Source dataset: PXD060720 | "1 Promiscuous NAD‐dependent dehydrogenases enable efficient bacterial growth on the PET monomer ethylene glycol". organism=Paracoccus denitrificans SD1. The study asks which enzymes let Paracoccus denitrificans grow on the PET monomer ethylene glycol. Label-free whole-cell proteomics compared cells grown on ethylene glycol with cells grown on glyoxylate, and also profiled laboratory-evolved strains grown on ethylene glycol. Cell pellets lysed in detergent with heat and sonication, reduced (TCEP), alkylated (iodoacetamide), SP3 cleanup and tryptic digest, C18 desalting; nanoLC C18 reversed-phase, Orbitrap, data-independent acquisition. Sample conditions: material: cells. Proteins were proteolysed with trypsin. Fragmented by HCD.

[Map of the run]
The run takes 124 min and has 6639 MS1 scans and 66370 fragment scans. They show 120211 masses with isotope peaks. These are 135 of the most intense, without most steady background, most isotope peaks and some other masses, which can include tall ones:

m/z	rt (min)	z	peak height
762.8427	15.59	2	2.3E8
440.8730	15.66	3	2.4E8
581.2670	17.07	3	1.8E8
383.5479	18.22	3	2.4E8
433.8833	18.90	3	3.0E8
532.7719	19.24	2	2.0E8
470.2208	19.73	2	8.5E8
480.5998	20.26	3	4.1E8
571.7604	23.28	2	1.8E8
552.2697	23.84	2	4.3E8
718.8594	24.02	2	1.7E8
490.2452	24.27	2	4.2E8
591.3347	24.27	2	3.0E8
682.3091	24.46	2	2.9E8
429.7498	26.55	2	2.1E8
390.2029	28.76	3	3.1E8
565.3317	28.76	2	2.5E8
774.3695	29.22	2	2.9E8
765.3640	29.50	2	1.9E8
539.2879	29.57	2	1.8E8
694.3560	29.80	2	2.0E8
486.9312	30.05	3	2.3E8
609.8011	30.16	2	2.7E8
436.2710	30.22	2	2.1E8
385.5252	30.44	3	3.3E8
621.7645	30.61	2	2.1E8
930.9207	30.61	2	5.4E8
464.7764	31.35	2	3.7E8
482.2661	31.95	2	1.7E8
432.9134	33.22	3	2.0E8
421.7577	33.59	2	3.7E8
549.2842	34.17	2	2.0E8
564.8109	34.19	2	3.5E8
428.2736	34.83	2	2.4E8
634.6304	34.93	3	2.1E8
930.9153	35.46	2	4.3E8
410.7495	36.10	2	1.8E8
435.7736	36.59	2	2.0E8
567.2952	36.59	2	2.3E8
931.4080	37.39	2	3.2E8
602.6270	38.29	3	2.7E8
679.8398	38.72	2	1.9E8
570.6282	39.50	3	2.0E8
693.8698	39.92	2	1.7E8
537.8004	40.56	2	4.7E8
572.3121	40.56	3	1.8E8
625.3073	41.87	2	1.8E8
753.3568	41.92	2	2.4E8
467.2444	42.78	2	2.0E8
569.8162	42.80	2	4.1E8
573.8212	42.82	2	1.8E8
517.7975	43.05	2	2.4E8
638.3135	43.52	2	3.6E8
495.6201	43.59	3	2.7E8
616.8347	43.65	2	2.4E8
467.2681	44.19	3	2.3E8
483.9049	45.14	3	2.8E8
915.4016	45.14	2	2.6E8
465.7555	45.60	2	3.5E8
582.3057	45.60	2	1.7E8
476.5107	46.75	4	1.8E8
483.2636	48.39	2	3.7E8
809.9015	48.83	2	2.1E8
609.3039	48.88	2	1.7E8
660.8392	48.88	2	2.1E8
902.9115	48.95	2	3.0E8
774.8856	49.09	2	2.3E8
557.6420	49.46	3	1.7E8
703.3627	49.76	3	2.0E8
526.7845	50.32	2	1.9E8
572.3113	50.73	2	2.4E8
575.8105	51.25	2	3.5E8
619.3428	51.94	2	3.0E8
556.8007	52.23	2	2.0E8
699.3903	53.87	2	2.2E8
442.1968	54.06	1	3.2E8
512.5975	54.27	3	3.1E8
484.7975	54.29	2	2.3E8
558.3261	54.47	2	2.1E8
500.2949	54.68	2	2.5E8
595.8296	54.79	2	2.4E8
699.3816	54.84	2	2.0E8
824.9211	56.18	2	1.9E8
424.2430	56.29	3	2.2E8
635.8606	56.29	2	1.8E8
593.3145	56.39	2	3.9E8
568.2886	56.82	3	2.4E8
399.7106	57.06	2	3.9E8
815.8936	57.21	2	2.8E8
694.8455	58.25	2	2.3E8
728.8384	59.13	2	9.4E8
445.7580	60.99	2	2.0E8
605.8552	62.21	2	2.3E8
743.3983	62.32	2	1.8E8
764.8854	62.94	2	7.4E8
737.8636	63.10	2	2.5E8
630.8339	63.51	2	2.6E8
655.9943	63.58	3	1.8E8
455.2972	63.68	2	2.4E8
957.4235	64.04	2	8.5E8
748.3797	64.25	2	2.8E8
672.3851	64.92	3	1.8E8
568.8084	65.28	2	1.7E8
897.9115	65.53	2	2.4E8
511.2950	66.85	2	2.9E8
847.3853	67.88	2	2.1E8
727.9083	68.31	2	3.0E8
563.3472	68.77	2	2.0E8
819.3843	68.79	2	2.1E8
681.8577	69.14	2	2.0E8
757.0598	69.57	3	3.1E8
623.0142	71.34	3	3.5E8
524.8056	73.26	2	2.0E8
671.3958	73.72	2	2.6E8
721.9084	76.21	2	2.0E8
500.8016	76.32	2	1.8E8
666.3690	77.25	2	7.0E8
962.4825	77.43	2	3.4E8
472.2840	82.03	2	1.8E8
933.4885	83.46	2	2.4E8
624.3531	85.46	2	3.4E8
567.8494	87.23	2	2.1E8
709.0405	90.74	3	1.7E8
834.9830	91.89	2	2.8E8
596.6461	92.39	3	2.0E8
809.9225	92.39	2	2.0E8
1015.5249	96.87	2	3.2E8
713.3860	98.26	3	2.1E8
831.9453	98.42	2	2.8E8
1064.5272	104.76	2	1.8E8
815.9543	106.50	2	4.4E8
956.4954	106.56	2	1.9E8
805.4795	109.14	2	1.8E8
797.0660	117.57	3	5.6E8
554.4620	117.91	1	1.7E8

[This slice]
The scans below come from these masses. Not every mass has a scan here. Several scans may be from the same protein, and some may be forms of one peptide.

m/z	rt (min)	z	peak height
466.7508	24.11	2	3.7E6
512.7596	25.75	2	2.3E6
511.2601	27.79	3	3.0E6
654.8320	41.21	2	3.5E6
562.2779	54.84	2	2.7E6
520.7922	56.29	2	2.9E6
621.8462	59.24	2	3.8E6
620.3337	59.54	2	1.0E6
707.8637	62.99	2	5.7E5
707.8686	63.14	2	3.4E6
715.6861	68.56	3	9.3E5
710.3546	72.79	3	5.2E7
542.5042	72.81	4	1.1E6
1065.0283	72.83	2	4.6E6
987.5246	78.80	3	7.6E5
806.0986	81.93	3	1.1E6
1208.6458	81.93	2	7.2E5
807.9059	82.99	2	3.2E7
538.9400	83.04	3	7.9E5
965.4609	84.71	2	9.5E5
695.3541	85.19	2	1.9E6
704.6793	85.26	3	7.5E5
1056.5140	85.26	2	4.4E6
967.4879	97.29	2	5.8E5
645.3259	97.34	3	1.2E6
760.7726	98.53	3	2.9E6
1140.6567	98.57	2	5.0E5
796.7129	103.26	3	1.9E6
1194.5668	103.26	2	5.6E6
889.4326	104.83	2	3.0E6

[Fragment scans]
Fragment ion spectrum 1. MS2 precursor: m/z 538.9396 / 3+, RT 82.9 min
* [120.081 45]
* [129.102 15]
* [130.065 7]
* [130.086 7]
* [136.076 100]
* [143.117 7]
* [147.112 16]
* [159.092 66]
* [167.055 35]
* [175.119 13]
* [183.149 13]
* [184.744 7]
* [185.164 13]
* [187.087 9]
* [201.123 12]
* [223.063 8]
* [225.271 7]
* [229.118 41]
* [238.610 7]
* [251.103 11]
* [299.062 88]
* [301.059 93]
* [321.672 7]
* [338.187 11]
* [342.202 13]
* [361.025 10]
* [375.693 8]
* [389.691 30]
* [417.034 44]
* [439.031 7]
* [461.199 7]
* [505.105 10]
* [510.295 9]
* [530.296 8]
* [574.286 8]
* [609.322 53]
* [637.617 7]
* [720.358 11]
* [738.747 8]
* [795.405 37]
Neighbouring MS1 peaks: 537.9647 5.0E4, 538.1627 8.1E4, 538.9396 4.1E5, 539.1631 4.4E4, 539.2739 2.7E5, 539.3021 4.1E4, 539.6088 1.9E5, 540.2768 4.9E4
Leading candidate: VEIVSYEWGEYLK [90%]
Peaks accounted for: y1 147.112; y5 609.322; y6 795.405; b2 229.118; b3 342.202; y1-H2O 129.102; y1-NH3 130.086; y6-NH3 2+ 389.691; b5-H2O 510.295; a2 201.123; internal SY 251.103; imm. Y 136.076; imm. W 159.092

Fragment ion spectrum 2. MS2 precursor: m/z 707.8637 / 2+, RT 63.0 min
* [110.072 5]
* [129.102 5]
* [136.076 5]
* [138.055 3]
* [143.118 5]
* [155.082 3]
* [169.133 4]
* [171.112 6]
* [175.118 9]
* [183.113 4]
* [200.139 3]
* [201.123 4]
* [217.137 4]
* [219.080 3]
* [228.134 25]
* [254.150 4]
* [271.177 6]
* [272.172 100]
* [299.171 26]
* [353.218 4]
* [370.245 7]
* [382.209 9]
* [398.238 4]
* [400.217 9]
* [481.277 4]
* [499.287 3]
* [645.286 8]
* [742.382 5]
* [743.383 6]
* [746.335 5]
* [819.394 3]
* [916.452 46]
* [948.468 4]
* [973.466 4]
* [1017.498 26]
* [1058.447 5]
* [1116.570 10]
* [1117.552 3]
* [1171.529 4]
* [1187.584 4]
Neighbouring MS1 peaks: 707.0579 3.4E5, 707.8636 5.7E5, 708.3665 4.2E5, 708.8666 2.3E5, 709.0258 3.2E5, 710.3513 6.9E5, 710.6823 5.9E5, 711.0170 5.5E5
Leading candidate: AGVAVTPGLDFDPR [90%]
Peaks accounted for: y1 175.118; y2 272.172; y7 819.394; y8 916.452; y9 1017.498; y10 1116.570; b3 228.134; b4 299.171; b5 398.238; b6 499.287; b6-H2O 481.277; a3 200.139; a4 271.177; a5 370.245; internal VA-CO 143.118; internal PG 155.082; internal VA 171.112; internal VT-H2O 183.113; internal VT 201.123; internal PGLDFD 645.286

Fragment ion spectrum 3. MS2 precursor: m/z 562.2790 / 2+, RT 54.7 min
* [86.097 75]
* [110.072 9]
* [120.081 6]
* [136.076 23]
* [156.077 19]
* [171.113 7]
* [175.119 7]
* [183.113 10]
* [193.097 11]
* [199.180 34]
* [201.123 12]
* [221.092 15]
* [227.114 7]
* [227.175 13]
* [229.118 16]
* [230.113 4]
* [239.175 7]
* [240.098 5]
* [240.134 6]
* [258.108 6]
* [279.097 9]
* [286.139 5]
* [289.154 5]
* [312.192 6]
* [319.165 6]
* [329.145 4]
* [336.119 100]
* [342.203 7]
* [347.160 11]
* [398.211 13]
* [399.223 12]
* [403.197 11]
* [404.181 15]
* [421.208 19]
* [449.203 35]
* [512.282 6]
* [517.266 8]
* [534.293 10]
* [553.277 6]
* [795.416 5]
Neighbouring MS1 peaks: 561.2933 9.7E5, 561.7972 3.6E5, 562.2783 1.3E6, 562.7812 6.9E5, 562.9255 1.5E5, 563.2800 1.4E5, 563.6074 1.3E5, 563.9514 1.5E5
Leading candidate: QEAPWATLAH [75%] or something unlisted [25%]
Peaks accounted for: y1 156.077; y2 227.114; y5 512.282; y7 795.416; y7 2+ 398.211; b2 258.108; b3 329.145; b2-H2O 240.098; a2 230.113; prec-H2O 2+ 553.277; imm. L/I 86.097; imm. H 110.072

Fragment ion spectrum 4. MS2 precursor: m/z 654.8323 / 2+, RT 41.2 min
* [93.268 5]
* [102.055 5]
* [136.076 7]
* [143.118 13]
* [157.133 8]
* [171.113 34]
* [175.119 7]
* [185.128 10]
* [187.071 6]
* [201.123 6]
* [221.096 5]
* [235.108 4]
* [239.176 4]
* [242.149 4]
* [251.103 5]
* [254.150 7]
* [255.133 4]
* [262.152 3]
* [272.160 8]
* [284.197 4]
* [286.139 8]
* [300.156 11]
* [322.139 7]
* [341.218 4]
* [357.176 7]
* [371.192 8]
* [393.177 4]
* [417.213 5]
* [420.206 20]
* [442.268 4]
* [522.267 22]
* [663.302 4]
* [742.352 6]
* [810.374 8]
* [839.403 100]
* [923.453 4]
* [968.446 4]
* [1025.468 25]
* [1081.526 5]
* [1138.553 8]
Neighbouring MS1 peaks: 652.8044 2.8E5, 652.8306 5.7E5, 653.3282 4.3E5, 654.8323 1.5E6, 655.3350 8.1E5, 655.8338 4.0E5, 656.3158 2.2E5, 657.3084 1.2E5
Leading candidate: VALGEPGYPSYR [99%]
Peaks accounted for: y1 175.119; y4 522.267; y6 742.352; y7 839.403; y7 2+ 420.206; y8 968.446; y9 1025.468; y10 1138.553; b2 171.113; b3 284.197; b4 341.218; a2 143.118; internal AL-CO 157.133; internal AL 185.128; internal GE 187.071; internal ALG 242.149; internal SY 251.103; internal LGE 300.156; internal ALGE 371.192; imm. E 102.055; imm. Y 136.076

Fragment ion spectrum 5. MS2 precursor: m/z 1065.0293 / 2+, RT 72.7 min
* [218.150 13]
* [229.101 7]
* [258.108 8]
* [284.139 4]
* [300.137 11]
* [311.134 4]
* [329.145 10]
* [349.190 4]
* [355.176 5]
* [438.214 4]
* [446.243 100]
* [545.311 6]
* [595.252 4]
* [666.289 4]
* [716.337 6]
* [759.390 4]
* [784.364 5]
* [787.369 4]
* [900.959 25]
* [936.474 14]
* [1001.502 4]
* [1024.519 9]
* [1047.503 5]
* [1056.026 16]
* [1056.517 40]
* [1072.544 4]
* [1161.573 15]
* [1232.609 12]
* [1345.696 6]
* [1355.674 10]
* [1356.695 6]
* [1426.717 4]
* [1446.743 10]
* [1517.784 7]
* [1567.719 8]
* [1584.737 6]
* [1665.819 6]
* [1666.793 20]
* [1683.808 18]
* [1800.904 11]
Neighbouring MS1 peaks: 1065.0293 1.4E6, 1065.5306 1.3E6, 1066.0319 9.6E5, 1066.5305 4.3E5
Leading candidate: QEAPWATLAHSTQYVPMAK [99%]
Peaks accounted for: y2 218.150; y3 349.190; y4 446.243; y5 545.311; y9 1024.519; y10 1161.573; y11 1232.609; y12 1345.696; y13 1446.743; y14 1517.784; y14 2+ 759.390; y16 1800.904; y16 2+ 900.959; y17 2+ 936.474; b2 258.108; b3 329.145; b7 784.364; b14 1584.737; b15 1683.808; b3-H2O 311.134; b5-NH3 595.252; b6-NH3 666.289; b14-NH3 1567.719; b15-NH3 1666.793; prec-H2O 2+ 1056.026; prec-NH3 2+ 1056.517; internal PM 229.101; internal PW 284.139; internal PMA 300.137; internal APW 355.176

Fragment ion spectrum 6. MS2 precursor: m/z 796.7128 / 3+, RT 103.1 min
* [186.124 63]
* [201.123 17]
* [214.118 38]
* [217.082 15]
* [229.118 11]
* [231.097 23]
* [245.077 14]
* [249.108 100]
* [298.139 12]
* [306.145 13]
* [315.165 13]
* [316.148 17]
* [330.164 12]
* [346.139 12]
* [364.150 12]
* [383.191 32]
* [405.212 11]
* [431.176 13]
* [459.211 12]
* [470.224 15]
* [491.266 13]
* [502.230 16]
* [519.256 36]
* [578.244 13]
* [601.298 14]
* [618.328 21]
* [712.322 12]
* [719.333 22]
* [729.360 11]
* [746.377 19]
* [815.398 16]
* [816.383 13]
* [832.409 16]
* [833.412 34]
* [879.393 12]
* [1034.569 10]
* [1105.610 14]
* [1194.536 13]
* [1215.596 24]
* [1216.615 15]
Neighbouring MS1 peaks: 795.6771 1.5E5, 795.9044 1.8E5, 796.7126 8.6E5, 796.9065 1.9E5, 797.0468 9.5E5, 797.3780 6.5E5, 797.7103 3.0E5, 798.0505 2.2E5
Leading candidate: NVTGFVQSPLGDYAFDTVDLTE [90%]
Peaks accounted for: y2 249.108; b2 214.118; b3 315.165; b5 519.256; b6 618.328; b7 746.377; b8 833.412; b12 1215.596; y2-H2O 231.097; y4-H2O 459.211; b3-NH3 298.139; b5-NH3 502.230; b6-NH3 601.298; b7-NH3 729.360; b8-H2O 815.398; b8-NH3 816.383; a2 186.124; internal VT 201.123; internal DT 217.082; internal DL 229.118; internal TGF 306.145; internal DTV 316.148; internal DLT 330.164; internal FDT-H2O 346.139; internal FDT 364.150; internal PLGD 383.191; internal VTGF 405.212; internal DTVD 431.176

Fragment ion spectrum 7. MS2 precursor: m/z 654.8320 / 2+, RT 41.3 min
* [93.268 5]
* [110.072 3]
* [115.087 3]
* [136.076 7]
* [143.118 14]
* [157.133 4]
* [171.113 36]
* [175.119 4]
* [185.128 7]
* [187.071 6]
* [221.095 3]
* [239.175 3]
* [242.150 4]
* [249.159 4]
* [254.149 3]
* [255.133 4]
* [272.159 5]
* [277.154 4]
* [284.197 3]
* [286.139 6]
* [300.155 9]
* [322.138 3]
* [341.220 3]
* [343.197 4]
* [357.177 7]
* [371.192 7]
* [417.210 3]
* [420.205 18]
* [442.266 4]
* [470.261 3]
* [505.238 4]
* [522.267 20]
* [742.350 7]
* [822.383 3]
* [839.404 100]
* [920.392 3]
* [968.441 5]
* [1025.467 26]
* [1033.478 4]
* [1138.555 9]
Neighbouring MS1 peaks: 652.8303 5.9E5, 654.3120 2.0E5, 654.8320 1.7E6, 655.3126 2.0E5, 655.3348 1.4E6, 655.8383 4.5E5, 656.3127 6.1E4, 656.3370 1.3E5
Same precursor as scan 4 and at about the same time. The peaks in common include scan 4's y1, y4, y6, y7, y7 2+, y8, y9 and y10.
Leading candidate: VALGEPGYPSYR [99%]
Peaks accounted for: y1 175.119; y4 522.267; y6 742.350; y7 839.404; y7 2+ 420.205; y8 968.441; y9 1025.467; y10 1138.555; b2 171.113; b3 284.197; b4 341.220; b5 470.261; y4-NH3 505.238; y7-NH3 822.383; a2 143.118; a5 442.266; internal AL-CO 157.133; internal AL 185.128; internal GE 187.071; internal ALG 242.150; internal LGE 300.155; internal ALGE 371.192; imm. Y 136.076

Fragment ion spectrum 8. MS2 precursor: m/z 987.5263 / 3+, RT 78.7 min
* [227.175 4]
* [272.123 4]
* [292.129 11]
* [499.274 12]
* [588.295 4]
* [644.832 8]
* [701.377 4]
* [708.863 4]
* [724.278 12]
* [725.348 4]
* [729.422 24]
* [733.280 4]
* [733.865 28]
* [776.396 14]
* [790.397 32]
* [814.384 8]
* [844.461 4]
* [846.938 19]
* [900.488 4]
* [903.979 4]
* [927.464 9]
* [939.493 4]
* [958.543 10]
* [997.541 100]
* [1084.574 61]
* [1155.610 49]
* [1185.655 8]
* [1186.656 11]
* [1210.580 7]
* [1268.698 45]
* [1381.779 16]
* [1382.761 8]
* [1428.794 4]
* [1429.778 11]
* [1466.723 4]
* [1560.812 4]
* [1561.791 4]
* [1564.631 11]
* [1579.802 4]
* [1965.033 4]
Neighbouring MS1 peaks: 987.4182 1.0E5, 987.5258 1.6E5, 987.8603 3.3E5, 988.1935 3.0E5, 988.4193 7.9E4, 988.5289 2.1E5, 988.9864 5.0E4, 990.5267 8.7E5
Leading candidate: YQPRPGDLPADAQGLILASPGNPSGTVLR [90%]
Peaks accounted for: y7 729.422; y9 900.488; y10 997.541; y10 2+ 499.274; y11 1084.574; y12 1155.610; y13 1268.698; y14 1381.779; b2 292.129; b7 814.384; b8 927.464; b11 1210.580; b15 2+ 790.397; b16 2+ 846.938; b14-NH3 2+ 725.348; internal LI 227.175

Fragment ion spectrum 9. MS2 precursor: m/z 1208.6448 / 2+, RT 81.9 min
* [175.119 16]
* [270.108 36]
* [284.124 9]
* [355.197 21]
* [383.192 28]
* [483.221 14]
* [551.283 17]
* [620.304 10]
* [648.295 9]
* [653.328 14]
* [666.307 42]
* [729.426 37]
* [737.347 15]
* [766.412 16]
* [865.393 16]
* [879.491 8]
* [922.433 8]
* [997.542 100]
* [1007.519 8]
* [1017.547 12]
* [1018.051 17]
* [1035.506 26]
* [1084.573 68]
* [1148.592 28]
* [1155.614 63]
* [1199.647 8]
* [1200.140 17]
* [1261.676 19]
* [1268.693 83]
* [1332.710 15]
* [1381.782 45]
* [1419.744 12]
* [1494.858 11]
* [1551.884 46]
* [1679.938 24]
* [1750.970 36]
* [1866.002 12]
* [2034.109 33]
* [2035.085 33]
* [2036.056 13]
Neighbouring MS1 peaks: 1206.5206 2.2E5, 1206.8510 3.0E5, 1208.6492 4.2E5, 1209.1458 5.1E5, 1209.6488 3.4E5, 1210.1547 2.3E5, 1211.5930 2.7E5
Against scan 8, this peptide measures about 544.28 Da lighter. The peaks in common include scan 8's y7, y10, y11, y12, y13 and y14. Moved by the same mass: that scan's b7 to 270.108 (b3 here), b8 to 383.192 (b4 here), b11 to 666.307 (b7 here).
Leading candidate: PGDLPADAQGLILASPGNPSGTVLR [99%]
Peaks accounted for: y1 175.119; y7 729.426; y10 997.542; y11 1084.573; y12 1155.614; y13 1268.693; y14 1381.782; y15 1494.858; y16 1551.884; y17 1679.938; y18 1750.970; y19 1866.002; y21 2034.109; y21 2+ 1017.547; b3 270.108; b4 383.192; b6 551.283; b7 666.307; b8 737.347; b9 865.393; b10 922.433; b11 1035.506; b12 1148.592; b13 1261.676; b14 1332.710; b15 1419.744; b7-H2O 648.295; a4 355.197; a11 1007.519; prec-H2O 2+ 1199.647; prec-NH3 2+ 1200.140; internal PAD 284.124; internal PADAQ 483.221; y21 2+ isotope 1018.051

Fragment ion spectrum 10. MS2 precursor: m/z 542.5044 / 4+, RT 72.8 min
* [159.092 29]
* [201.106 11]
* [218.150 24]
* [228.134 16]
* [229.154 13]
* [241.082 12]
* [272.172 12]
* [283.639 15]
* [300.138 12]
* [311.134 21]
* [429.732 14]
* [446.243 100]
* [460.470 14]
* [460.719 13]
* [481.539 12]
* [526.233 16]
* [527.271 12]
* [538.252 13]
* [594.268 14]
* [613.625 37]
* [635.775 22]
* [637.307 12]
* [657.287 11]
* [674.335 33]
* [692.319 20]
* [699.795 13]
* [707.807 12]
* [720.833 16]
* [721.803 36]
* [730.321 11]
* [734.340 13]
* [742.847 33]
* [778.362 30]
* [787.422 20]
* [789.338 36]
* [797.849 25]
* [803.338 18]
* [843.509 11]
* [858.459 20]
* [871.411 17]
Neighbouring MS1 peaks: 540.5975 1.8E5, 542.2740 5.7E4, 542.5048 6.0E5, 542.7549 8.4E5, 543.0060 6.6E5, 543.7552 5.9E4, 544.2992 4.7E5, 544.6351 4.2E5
Leading candidate: unknown

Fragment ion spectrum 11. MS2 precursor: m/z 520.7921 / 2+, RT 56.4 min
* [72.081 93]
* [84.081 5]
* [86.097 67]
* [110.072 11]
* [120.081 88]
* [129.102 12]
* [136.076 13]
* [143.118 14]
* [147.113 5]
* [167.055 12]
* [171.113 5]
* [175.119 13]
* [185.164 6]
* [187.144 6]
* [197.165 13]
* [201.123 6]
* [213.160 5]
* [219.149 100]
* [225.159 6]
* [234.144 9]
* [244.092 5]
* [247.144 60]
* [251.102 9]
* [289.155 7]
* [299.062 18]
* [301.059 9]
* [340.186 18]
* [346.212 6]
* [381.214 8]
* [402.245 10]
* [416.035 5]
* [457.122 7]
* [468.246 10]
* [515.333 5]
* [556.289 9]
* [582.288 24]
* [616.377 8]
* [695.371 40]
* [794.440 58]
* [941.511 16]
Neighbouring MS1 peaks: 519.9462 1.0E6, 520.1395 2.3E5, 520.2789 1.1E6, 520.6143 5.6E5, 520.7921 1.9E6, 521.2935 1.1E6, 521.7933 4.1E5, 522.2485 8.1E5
Leading candidate: VFVINSFSK [99%]
Peaks accounted for: y1 147.113; y2 234.144; y3 381.214; y4 468.246; y5 582.288; y6 695.371; y7 794.440; y8 941.511; b2 247.144; b3 346.212; y1-H2O 129.102; a2 219.149; internal VI-CO 185.164; internal VI 213.160; imm. V 72.081; imm. K-NH3 84.081; imm. L/I 86.097; imm. F 120.081

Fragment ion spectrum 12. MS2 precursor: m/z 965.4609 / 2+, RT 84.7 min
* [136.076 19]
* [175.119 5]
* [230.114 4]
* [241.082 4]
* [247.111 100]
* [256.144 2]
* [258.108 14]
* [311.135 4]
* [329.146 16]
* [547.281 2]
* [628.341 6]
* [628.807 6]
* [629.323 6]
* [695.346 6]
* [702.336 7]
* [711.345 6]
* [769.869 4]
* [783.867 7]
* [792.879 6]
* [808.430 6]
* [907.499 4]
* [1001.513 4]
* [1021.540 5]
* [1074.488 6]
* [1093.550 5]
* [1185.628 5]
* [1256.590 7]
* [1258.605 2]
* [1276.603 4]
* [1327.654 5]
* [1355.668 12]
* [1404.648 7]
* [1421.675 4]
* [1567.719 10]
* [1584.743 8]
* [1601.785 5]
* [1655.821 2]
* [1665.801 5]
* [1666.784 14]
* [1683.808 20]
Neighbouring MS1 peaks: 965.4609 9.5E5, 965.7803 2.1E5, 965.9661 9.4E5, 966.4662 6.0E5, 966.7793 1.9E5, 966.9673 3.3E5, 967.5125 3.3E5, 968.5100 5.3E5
Relative to scan 5, the neutral mass is about 199.14 Da lighter. The peaks in common include that scan's b2, b3, b14 and b15. Moved by the same mass: that scan's y4 to 247.111 (y2 here), y16 to 1601.785 (y14 here).
Leading candidate: QEAPWATLAHSTQYVPM [90%]
Peaks accounted for: y2 247.111; y14 1601.785; b2 258.108; b3 329.146; b13 1421.675; b13 2+ 711.345; b14 1584.743; b14 2+ 792.879; b15 1683.808; b2-NH3 241.082; b3-H2O 311.135; b12-NH3 1276.603; b13-NH3 1404.648; b13-H2O 2+ 702.336; b14-NH3 1567.719; b14-H2O 2+ 783.867; b15-H2O 1665.801; b15-NH3 1666.784; a2 230.114; a15 1655.821; imm. Y 136.076

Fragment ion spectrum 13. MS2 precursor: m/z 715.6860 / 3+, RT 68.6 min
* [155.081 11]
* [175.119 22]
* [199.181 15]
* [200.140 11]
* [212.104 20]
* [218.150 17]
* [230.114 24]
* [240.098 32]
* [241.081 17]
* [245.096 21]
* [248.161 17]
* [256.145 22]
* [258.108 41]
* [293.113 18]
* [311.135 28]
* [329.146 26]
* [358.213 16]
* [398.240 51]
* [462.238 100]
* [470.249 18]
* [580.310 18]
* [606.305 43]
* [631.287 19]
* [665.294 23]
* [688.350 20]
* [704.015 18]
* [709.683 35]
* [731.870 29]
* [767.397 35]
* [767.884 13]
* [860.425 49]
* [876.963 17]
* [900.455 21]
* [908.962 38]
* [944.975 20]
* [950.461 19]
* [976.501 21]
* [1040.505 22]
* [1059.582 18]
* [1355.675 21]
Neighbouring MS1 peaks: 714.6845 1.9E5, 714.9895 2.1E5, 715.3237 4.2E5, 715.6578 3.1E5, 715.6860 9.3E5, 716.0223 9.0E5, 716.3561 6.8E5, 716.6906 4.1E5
Relative to scan 5, this peptide measures about 15.99 Da heavier. The peaks in common include scan 5's b2, b3 and y2. Moved by the same mass, divided by the ion's charge: scan 5's y4 to 462.238, y9 to 1040.505, y14 2+ to 767.397, y16 2+ to 908.962.
Leading candidate: QEAPWATLAHSTQYVPM[Oxidation]AK [90%]
Peaks accounted for: y2 218.150; y4 462.238; y9 1040.505; y13 2+ 731.870; y14 2+ 767.397; y15 2+ 860.425; y16 2+ 908.962; y16 3+ 606.305; b2 258.108; b3 329.146; y2-H2O 200.140; y4-CH4SO 398.240; y16-CH4SO 2+ 876.963; y16-NH3 2+ 900.455; b2-H2O 240.098; b2-NH3 241.081; b3-H2O 311.135; b6-H2O 665.294; b9-H2O 950.461; a2 230.114; prec-H2O 3+ 709.683; internal PM[Oxidation] 245.096

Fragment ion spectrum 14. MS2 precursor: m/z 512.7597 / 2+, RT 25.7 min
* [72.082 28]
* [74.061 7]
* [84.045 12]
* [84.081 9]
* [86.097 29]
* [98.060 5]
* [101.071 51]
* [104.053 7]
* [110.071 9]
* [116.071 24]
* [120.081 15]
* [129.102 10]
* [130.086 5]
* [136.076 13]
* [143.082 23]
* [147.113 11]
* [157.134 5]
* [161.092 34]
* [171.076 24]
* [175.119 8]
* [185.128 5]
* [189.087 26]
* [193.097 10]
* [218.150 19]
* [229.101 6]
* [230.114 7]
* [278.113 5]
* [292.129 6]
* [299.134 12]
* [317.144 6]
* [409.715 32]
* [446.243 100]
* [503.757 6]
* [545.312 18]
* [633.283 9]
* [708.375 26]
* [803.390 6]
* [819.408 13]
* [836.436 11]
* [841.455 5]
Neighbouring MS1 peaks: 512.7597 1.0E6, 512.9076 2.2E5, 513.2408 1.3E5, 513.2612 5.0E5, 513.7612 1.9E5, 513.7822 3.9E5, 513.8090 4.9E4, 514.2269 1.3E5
Against scan 5, this peptide measures about 1104.54 Da lighter. Shared peaks include scan 5's y2, y4 and y5.
Leading candidate: STQYVPMAK [99%]
Peaks accounted for: y1 147.113; y2 218.150; y4 446.243; y5 545.312; y6 708.375; y7 836.436; b2 189.087; b3 317.144; y1-H2O 129.102; y1-NH3 130.086; y7-NH3 819.408; b2-H2O 171.076; b3-H2O 299.134; a2 161.092; prec-H2O 2+ 503.757; internal PM 229.101; internal TQ 230.114; internal QY 292.129; imm. V 72.082; imm. T 74.061; imm. Q-NH3 84.045; imm. K-NH3 84.081; imm. Q 101.071; imm. M 104.053; imm. Y 136.076

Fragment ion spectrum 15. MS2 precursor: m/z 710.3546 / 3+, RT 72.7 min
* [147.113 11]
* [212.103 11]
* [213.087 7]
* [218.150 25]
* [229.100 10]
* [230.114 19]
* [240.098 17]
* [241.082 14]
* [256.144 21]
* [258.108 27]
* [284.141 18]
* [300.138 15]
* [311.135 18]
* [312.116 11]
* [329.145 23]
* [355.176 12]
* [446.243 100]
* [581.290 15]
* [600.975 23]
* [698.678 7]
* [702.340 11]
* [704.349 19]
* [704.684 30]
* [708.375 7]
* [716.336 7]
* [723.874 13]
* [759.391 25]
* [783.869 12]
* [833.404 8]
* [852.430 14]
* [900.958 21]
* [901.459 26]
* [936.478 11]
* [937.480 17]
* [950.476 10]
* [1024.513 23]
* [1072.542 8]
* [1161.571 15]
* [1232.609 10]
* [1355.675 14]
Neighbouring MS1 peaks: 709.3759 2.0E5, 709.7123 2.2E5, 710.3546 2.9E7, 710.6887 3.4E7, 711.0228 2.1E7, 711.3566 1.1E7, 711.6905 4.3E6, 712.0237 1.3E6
Same neutral mass as scan 5, at another charge and at about the same time. Shared peaks include that scan's y2, y4, y9, y10, y11, y14 2+, y16 2+ and y17 2+.
Leading candidate: QEAPWATLAHSTQYVPMAK [99%]
Peaks accounted for: y1 147.113; y2 218.150; y4 446.243; y6 708.375; y8 937.480; y9 1024.513; y10 1161.571; y10 2+ 581.290; y11 1232.609; y13 2+ 723.874; y14 2+ 759.391; y15 2+ 852.430; y16 2+ 900.958; y16 3+ 600.975; y17 2+ 936.478; b2 258.108; b3 329.145; b2-H2O 240.098; b2-NH3 241.082; b3-H2O 311.135; b3-NH3 312.116; b9-H2O 950.476; b13-H2O 2+ 702.340; b14-H2O 2+ 783.869; b15-H2O 2+ 833.404; a2 230.114; prec-H2O 3+ 704.349; prec-NH3 3+ 704.684; internal PM 229.100; internal PW-CO 256.144; internal PW 284.141; internal PMA 300.138; internal APW 355.176; y16 2+ isotope 901.459

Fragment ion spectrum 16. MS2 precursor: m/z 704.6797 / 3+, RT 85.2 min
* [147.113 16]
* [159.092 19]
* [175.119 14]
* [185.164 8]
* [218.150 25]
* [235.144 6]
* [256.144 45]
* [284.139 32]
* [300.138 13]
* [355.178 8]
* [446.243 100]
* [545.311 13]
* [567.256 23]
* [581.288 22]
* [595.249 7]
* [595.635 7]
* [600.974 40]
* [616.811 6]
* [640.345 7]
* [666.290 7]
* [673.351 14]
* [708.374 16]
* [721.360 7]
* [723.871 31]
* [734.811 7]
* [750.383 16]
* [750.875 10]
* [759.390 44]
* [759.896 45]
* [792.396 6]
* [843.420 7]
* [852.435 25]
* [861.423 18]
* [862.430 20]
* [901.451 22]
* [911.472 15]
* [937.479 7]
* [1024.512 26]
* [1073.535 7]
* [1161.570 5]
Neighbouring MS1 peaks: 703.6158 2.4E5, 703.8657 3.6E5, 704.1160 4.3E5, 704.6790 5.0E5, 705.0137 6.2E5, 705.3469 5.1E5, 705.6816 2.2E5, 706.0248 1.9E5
Compared with scan 15, the neutral mass is about 17.02 Da lighter. Shared peaks include that scan's y8, y9, y10, y10 2+, y13 2+, y14 2+, y15 2+ and y16 3+.
Leading candidate: [Gln->pyro-Glu]-QEAPWATLAHSTQYVPMAK [99%]
Peaks accounted for: y1 147.113; y2 218.150; y4 446.243; y5 545.311; y6 708.374; y8 937.479; y9 1024.512; y10 1161.570; y10 2+ 581.288; y11 2+ 616.811; y12 2+ 673.351; y13 2+ 723.871; y14 2+ 759.390; y15 2+ 852.435; y16 3+ 600.974; b5 595.249; b6 666.290; y14-H2O 2+ 750.383; y14-NH3 2+ 750.875; y15-H2O 2+ 843.420; a5 567.256; internal PW-CO 256.144; internal PW 284.139; internal PMA 300.138; internal APW 355.178; internal PWATLA 640.345; imm. W 159.092; y14 2+ isotope 759.896

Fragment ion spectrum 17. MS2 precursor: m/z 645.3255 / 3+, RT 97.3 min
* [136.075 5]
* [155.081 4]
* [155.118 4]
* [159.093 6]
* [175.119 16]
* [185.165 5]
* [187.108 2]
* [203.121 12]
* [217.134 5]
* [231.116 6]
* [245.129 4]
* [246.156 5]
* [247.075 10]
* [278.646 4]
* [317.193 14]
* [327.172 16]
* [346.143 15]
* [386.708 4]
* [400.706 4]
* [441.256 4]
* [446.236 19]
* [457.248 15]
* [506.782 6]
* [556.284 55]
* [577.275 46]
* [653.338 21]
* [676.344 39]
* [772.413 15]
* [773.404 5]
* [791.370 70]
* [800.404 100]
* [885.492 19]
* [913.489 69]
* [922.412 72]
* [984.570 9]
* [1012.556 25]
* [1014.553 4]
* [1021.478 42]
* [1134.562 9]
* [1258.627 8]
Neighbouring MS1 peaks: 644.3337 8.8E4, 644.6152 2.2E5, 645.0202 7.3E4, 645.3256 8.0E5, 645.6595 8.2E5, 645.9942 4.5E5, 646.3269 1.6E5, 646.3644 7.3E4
Leading candidate: RGQVDPFIVMDVMEAAR [99%]
Peaks accounted for: y1 175.119; y2 246.156; y3 317.193; y4 446.236; y5 577.275; y6 676.344; y7 791.370; y8 922.412; y9 1021.478; y10 1134.562; b4 441.256; b5 556.284; b5 2+ 278.646; b6 653.338; b6 2+ 327.172; b7 800.404; b7 2+ 400.706; b8 913.489; b8 2+ 457.248; b9 1012.556; b9 2+ 506.782; b11 1258.627; a7 772.413; a8 885.492; internal VM-CO 203.121; internal PF-CO 217.134; internal VM 231.116; internal PF 245.129; internal MD 247.075; internal VMD 346.143

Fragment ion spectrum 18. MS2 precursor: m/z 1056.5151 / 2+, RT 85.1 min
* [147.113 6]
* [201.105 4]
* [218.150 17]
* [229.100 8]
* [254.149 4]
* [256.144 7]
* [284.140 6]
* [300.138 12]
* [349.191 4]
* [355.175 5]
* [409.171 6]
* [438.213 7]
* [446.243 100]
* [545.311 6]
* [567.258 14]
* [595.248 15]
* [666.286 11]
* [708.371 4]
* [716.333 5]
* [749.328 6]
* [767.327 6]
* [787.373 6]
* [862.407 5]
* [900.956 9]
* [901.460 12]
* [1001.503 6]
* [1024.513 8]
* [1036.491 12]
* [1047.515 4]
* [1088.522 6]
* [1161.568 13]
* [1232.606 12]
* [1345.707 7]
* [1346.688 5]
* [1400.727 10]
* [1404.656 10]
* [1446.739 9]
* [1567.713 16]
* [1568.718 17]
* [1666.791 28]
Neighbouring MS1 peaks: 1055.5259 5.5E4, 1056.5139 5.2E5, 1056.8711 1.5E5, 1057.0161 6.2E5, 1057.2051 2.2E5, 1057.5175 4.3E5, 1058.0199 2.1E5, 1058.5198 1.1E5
The same neutral mass as scan 16, at another charge and at about the same time. Recurring here: that scan's b6, y1, y2, y4, y5, y6, y9 and y10.
Leading candidate: [Gln->pyro-Glu]-QEAPWATLAHSTQYVPMAK [99%]
Peaks accounted for: y1 147.113; y2 218.150; y3 349.191; y4 446.243; y5 545.311; y6 708.371; y9 1024.513; y10 1161.568; y11 1232.606; y13 1446.739; y16 2+ 900.956; b4 409.171; b5 595.248; b6 666.286; b7 767.327; b10 1088.522; b13 1404.656; b14 1567.713; b15 1666.791; b7-H2O 749.328; b8-H2O 862.407; a5 567.258; prec-H2O 2+ 1047.515; internal PM-CO 201.105; internal PM 229.100; internal PW-CO 256.144; internal PW 284.140; internal PMA 300.138; internal APW 355.175; y16 2+ isotope 901.460; b14 isotope 1568.718

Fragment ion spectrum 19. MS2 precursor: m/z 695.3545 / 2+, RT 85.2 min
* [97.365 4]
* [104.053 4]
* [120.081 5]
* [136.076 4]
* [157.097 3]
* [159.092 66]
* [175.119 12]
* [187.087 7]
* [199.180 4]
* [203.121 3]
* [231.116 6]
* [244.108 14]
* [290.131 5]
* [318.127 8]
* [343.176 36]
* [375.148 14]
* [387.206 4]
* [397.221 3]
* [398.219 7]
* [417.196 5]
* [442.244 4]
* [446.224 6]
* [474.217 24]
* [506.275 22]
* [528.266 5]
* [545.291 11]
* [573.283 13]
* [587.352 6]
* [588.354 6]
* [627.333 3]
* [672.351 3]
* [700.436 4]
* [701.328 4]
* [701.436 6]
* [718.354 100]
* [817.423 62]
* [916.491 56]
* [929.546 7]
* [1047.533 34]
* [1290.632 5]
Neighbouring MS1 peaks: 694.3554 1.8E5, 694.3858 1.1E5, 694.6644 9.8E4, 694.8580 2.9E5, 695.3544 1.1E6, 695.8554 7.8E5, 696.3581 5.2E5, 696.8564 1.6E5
Leading candidate: VGWMVVPDSMIR [99%]
Peaks accounted for: y1 175.119; y4 506.275; y6 718.354; y7 817.423; y8 916.491; y9 1047.533; y11 1290.632; b2 157.097; b3 343.176; b4 474.217; b5 573.283; b6 672.351; y6-NH3 701.328; a4 446.224; a5 545.291; internal MV-CO 203.121; internal MV 231.116; internal GW 244.108; internal WM-CO 290.131; internal WM 318.127; internal GWM 375.148; internal WMV 417.196; imm. M 104.053; imm. W 159.092

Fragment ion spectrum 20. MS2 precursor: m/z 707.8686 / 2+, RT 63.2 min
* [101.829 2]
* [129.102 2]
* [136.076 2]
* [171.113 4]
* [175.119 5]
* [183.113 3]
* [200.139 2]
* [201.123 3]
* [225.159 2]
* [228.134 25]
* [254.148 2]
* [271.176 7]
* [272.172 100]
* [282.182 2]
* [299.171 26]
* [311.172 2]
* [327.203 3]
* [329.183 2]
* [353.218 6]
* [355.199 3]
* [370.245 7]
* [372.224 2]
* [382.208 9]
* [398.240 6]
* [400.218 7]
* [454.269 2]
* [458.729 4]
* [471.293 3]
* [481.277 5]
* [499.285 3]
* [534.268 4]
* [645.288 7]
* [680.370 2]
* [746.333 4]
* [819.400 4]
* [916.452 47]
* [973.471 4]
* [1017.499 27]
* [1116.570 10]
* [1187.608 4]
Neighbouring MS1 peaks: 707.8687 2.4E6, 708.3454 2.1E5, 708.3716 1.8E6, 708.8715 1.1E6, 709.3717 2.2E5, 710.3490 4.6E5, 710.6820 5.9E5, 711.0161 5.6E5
Same precursor as scan 2 and at about the same time. The peaks in common include that scan's b5, b6, y1, y2, y7, y8, y9 and y10.
Leading candidate: AGVAVTPGLDFDPR [99%]
Peaks accounted for: y1 175.119; y2 272.172; y4 534.268; y7 819.400; y8 916.452; y8 2+ 458.729; y9 1017.499; y10 1116.570; y11 1187.608; b3 228.134; b4 299.171; b5 398.240; b6 499.285; b6-H2O 481.277; a3 200.139; a4 271.176; a5 370.245; a6 471.293; internal VA 171.113; internal VT-H2O 183.113; internal VT 201.123; internal GVAV 327.203; internal VTPG 355.199; internal PGLDFD 645.288

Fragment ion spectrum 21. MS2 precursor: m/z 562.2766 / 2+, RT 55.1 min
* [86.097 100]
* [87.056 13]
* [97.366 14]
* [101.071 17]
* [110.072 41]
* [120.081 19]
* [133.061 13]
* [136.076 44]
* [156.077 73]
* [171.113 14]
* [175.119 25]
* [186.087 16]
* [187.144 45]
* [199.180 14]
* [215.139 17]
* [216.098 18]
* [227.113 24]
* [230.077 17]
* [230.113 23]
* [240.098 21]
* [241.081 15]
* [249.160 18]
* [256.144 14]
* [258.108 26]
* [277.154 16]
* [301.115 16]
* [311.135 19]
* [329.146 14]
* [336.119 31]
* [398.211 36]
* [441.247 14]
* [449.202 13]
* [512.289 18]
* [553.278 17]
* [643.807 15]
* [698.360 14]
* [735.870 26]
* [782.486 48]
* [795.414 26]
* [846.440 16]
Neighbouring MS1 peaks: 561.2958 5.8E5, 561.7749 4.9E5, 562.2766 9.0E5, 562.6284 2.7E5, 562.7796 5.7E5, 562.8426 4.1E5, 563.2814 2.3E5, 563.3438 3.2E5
Compared with scan 12, the neutral mass is about 806.37 Da lighter. Recurring here: that scan's b2 and b3. Shifted by that mass: scan 12's y14 to 795.414 (y7 here).
Leading candidate: QEAPWATLAH [90%]
Peaks accounted for: y1 156.077; y2 227.113; y4 441.247; y5 512.289; y6 698.360; y7 795.414; y7 2+ 398.211; b2 258.108; b3 329.146; b2-H2O 240.098; b2-NH3 241.081; b3-H2O 311.135; a1 101.071; a2 230.113; prec-H2O 2+ 553.278; internal TL-CO 187.144; internal TL 215.139; imm. L/I 86.097; imm. H 110.072

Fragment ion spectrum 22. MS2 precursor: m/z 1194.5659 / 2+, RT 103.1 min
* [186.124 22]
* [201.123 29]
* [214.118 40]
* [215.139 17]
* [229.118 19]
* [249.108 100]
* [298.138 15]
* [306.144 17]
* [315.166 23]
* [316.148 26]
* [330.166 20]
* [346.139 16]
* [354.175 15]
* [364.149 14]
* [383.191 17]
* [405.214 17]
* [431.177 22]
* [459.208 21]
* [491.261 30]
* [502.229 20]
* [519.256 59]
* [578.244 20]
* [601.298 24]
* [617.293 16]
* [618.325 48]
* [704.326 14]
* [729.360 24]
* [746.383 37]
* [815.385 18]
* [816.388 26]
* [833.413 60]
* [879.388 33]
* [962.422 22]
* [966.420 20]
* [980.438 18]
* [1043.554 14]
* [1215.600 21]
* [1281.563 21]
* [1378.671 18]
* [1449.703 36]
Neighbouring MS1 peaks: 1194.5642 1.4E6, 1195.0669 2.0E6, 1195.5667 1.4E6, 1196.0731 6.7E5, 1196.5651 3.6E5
The same neutral mass as scan 6, at another charge and at about the same time. Shared peaks include that scan's b2, b3, b5, b6, b7, b8, b12 and y2.
Leading candidate: NVTGFVQSPLGDYAFDTVDLTE [99%]
Peaks accounted for: y2 249.108; b2 214.118; b3 315.166; b5 519.256; b6 618.325; b7 746.383; b8 833.413; b10 1043.554; b12 1215.600; b13 1378.671; b14 1449.703; y4-H2O 459.208; b3-NH3 298.138; b4-H2O 354.175; b5-NH3 502.229; b6-NH3 601.298; b7-NH3 729.360; b8-NH3 816.388; a2 186.124; a5 491.261; internal VT 201.123; internal LT 215.139; internal DL 229.118; internal TGF 306.144; internal DTV 316.148; internal DLT 330.166; internal FDT-H2O 346.139; internal FDT 364.149; internal PLGD 383.191; internal VTGF 405.214; internal DTVD 431.177; internal PLGDYA 617.293

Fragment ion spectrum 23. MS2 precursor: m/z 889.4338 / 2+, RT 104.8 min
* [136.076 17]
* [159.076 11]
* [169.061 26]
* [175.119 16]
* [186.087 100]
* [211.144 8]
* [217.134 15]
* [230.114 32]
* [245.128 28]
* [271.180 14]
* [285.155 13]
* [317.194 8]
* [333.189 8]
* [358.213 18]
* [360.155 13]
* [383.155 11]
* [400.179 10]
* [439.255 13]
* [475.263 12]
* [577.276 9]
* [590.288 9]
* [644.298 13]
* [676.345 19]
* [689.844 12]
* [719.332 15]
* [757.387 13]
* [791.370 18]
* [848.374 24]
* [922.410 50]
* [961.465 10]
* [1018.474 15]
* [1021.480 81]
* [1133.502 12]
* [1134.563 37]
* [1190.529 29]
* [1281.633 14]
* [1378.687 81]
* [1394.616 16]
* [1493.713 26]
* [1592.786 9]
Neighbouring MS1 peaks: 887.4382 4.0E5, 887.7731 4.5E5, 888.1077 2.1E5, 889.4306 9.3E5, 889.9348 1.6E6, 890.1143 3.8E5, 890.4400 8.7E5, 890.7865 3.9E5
Against scan 17, the neutral mass is about 156.10 Da lighter. Recurring here: that scan's y1, y3, y5, y6, y7, y8, y9 and y10. Shifted by that mass: that scan's b4 to 285.155 (b3 here), b5 to 400.179 (b4 here), b7 to 644.298 (b6 here), b8 to 757.387 (b7 here).
Leading candidate: GQVDPFIVMDVMEAAR [99%]
Peaks accounted for: y1 175.119; y3 317.194; y5 577.276; y6 676.345; y7 791.370; y8 922.410; y9 1021.480; y10 1134.563; y11 1281.633; y12 1378.687; y12 2+ 689.844; y13 1493.713; y14 1592.786; b2 186.087; b3 285.155; b4 400.179; b6 644.298; b7 757.387; b2-NH3 169.061; b4-NH3 383.155; internal PF-CO 217.134; internal PF 245.128; internal PFI 358.213; internal DPF 360.155

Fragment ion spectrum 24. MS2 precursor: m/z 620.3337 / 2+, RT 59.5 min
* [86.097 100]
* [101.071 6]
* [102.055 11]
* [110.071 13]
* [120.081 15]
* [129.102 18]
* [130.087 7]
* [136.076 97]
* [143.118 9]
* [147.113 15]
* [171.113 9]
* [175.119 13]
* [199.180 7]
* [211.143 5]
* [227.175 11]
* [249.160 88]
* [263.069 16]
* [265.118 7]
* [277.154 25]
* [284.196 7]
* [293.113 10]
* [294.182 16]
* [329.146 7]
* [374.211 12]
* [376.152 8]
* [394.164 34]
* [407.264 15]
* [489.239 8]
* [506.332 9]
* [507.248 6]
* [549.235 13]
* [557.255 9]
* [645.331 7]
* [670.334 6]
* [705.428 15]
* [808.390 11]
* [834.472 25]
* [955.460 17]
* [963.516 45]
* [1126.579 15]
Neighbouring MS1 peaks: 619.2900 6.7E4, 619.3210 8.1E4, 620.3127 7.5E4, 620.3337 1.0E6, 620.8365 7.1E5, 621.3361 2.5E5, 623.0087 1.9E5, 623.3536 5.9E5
Leading candidate: LYEEAQVIFK [99%]
Peaks accounted for: y1 147.113; y2 294.182; y3 407.264; y4 506.332; y6 705.428; y7 834.472; y8 963.516; y9 1126.579; b2 277.154; y1-H2O 129.102; y1-NH3 130.087; a2 249.160; internal YE-CO 265.118; internal YE 293.113; internal EAQ 329.146; imm. L/I 86.097; imm. Q 101.071; imm. E 102.055; imm. F 120.081; imm. Y 136.076

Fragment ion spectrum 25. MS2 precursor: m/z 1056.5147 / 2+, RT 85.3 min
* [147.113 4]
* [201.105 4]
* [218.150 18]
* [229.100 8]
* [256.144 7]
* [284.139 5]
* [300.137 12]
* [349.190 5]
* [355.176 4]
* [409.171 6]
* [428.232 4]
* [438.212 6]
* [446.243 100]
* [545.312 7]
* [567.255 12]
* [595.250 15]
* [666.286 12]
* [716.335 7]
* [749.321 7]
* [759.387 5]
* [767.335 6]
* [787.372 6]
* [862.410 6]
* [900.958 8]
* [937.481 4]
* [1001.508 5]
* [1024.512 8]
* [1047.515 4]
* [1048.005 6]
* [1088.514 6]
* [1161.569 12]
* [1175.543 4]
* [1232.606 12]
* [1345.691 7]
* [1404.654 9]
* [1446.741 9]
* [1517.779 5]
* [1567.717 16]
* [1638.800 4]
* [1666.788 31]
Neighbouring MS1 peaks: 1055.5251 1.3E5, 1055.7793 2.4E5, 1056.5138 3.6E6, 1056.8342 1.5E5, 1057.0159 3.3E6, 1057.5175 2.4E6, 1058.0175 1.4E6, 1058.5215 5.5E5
The same precursor as scan 18 and at about the same time. Shared peaks include that scan's y3, y4, y5, y9, y10, y11, y13 and y16 2+.
Leading candidate: [Gln->pyro-Glu]-QEAPWATLAHSTQYVPMAK [99%]
Peaks accounted for: y1 147.113; y2 218.150; y3 349.190; y4 446.243; y5 545.312; y8 937.481; y9 1024.512; y10 1161.569; y11 1232.606; y12 1345.691; y13 1446.741; y14 1517.779; y14 2+ 759.387; y16 2+ 900.958; b4 409.171; b5 595.250; b6 666.286; b7 767.335; b10 1088.514; b11 1175.543; b13 1404.654; b14 1567.717; b15 1666.788; y4-H2O 428.232; b7-H2O 749.321; b8-H2O 862.410; a5 567.255; prec-H2O 2+ 1047.515; prec-NH3 2+ 1048.005; internal PM-CO 201.105; internal PM 229.100; internal PW-CO 256.144; internal PW 284.139; internal PMA 300.137; internal APW 355.176

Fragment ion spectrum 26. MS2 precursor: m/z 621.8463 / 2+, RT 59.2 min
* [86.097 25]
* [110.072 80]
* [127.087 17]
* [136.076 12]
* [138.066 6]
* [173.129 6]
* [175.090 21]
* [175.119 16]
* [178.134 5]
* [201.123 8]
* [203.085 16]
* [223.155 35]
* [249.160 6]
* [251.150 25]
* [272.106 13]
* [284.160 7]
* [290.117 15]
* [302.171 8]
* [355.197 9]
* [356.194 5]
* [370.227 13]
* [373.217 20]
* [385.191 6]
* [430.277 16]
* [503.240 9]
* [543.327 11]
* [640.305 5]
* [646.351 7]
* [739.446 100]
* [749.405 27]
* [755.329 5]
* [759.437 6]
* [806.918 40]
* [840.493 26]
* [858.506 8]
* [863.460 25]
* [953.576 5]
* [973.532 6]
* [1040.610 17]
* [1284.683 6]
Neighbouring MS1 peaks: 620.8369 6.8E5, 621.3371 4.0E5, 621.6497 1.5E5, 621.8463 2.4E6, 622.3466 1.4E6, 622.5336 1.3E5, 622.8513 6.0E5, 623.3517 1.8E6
Leading candidate: AMSLTPVGIPTR [99%]
Peaks accounted for: y1 175.119; y3 373.217; y5 543.327; y7 739.446; y7 2+ 370.227; y8 840.493; y9 953.576; y10 1040.610; b2 203.085; b3 290.117; y3-NH3 356.194; b3-H2O 272.106; b4-H2O 385.191; a2 175.090; internal SL-CO 173.129; internal SL 201.123; internal SLT-H2O 284.160; internal SLT 302.171; internal TPVG 355.197; imm. L/I 86.097

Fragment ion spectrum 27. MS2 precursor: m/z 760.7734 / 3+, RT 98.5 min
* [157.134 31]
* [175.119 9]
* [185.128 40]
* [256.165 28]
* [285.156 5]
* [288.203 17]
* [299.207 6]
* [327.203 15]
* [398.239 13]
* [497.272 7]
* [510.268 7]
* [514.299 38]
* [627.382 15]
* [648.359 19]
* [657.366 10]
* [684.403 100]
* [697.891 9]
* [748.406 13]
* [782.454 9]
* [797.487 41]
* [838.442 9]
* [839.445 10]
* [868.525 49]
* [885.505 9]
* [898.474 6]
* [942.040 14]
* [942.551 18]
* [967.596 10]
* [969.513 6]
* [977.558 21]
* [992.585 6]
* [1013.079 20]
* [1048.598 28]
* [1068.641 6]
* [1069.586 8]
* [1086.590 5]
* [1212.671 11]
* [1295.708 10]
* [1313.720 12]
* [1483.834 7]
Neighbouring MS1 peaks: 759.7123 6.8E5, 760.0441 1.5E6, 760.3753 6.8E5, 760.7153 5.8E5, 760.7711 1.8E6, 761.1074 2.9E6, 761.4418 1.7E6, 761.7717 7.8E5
Leading candidate: ALAAALDRPLGYTVALGLPELR [99%]
Peaks accounted for: y1 175.119; y2 288.203; y4 514.299; y5 627.382; y6 684.403; y7 797.487; y8 868.525; y9 967.596; y10 1068.641; y16 2+ 885.505; y17 2+ 942.040; y18 2+ 977.558; y19 2+ 1013.079; y20 2+ 1048.598; b2 185.128; b3 256.165; b4 327.203; b5 398.239; b8 782.454; b10 992.585; b12 1212.671; b13 1313.720; b13 2+ 657.366; b15 1483.834; y4-NH3 497.272; b13-H2O 1295.708; b13-H2O 2+ 648.359; b14-H2O 2+ 697.891; a2 157.134; a4 299.207

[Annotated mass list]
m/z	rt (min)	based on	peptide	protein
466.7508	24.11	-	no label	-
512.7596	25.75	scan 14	STQYVPMAK	Extracellular solute-binding protein, family 5 (A1B2M4)
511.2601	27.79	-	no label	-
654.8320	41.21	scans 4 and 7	VALGEPGYPSYR	Aminotransferase (A1B321)
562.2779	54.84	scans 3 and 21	QEAPWATLAH	Extracellular solute-binding protein, family 5 (A1B2M4)
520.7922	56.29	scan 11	VFVINSFSK	Aminotransferase (A1B321)
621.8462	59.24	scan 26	AMSLTPVGIPTR	Aminotransferase (A1B321)
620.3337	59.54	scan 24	LYEEAQVIFK	Extracellular solute-binding protein, family 5 (A1B2M4)
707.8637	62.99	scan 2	AGVAVTPGLDFDPR	Aminotransferase (A1B321)
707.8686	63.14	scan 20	AGVAVTPGLDFDPR	Aminotransferase (A1B321)
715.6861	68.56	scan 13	QEAPWATLAHSTQYVPM[Oxidation]AK	Extracellular solute-binding protein, family 5 (A1B2M4)
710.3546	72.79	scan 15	QEAPWATLAHSTQYVPMAK	Extracellular solute-binding protein, family 5 (A1B2M4)
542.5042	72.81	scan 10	no label	-
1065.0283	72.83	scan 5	QEAPWATLAHSTQYVPMAK	Extracellular solute-binding protein, family 5 (A1B2M4)
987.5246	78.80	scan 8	YQPRPGDLPADAQGLILASPGNPSGTVLR	Aminotransferase (A1B321)
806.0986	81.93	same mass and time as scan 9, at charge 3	PGDLPADAQGLILASPGNPSGTVLR	Aminotransferase (A1B321)
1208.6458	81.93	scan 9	PGDLPADAQGLILASPGNPSGTVLR	Aminotransferase (A1B321)
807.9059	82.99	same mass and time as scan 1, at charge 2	VEIVSYEWGEYLK	Extracellular solute-binding protein, family 5 (A1B2M4)
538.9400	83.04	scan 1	VEIVSYEWGEYLK	Extracellular solute-binding protein, family 5 (A1B2M4)
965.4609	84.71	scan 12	QEAPWATLAHSTQYVPM	Extracellular solute-binding protein, family 5 (A1B2M4)
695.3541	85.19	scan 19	VGWMVVPDSMIR	Aminotransferase (A1B321)
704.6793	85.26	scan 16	[Gln->pyro-Glu]-QEAPWATLAHSTQYVPMAK	Extracellular solute-binding protein, family 5 (A1B2M4)
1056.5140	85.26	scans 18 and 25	[Gln->pyro-Glu]-QEAPWATLAHSTQYVPMAK	Extracellular solute-binding protein, family 5 (A1B2M4)
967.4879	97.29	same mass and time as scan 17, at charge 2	RGQVDPFIVMDVMEAAR	Aminotransferase (A1B321)
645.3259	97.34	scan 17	RGQVDPFIVMDVMEAAR	Aminotransferase (A1B321)
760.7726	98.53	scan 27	ALAAALDRPLGYTVALGLPELR	Aminotransferase (A1B321)
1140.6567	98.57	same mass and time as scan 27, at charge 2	ALAAALDRPLGYTVALGLPELR	Aminotransferase (A1B321)
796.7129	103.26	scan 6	NVTGFVQSPLGDYAFDTVDLTE	Extracellular solute-binding protein, family 5 (A1B2M4)
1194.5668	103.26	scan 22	NVTGFVQSPLGDYAFDTVDLTE	Extracellular solute-binding protein, family 5 (A1B2M4)
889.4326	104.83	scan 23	GQVDPFIVMDVMEAAR	Aminotransferase (A1B321)

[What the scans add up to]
- Scans 1, 5, 6, 12, 13, 14, 15, 16, 18, 21, 22, 24 and 25: 7 peptides of Extracellular solute-binding protein, family 5 (Pden_1671, A1B2M4). These scans cover residues 407-419 and 488-538 of its 538 residues. Scan 3 may belong here too.
- Scans 2, 4, 7, 8, 9, 11, 17, 19, 20, 23, 26 and 27: 10 peptides of Aminotransferase (Pden_1818, A1B321). These scans cover residues 6-22, 50-71, 115-126, 131-142, 147-175, 218-226, 235-246 and 334-347 of its 378 residues.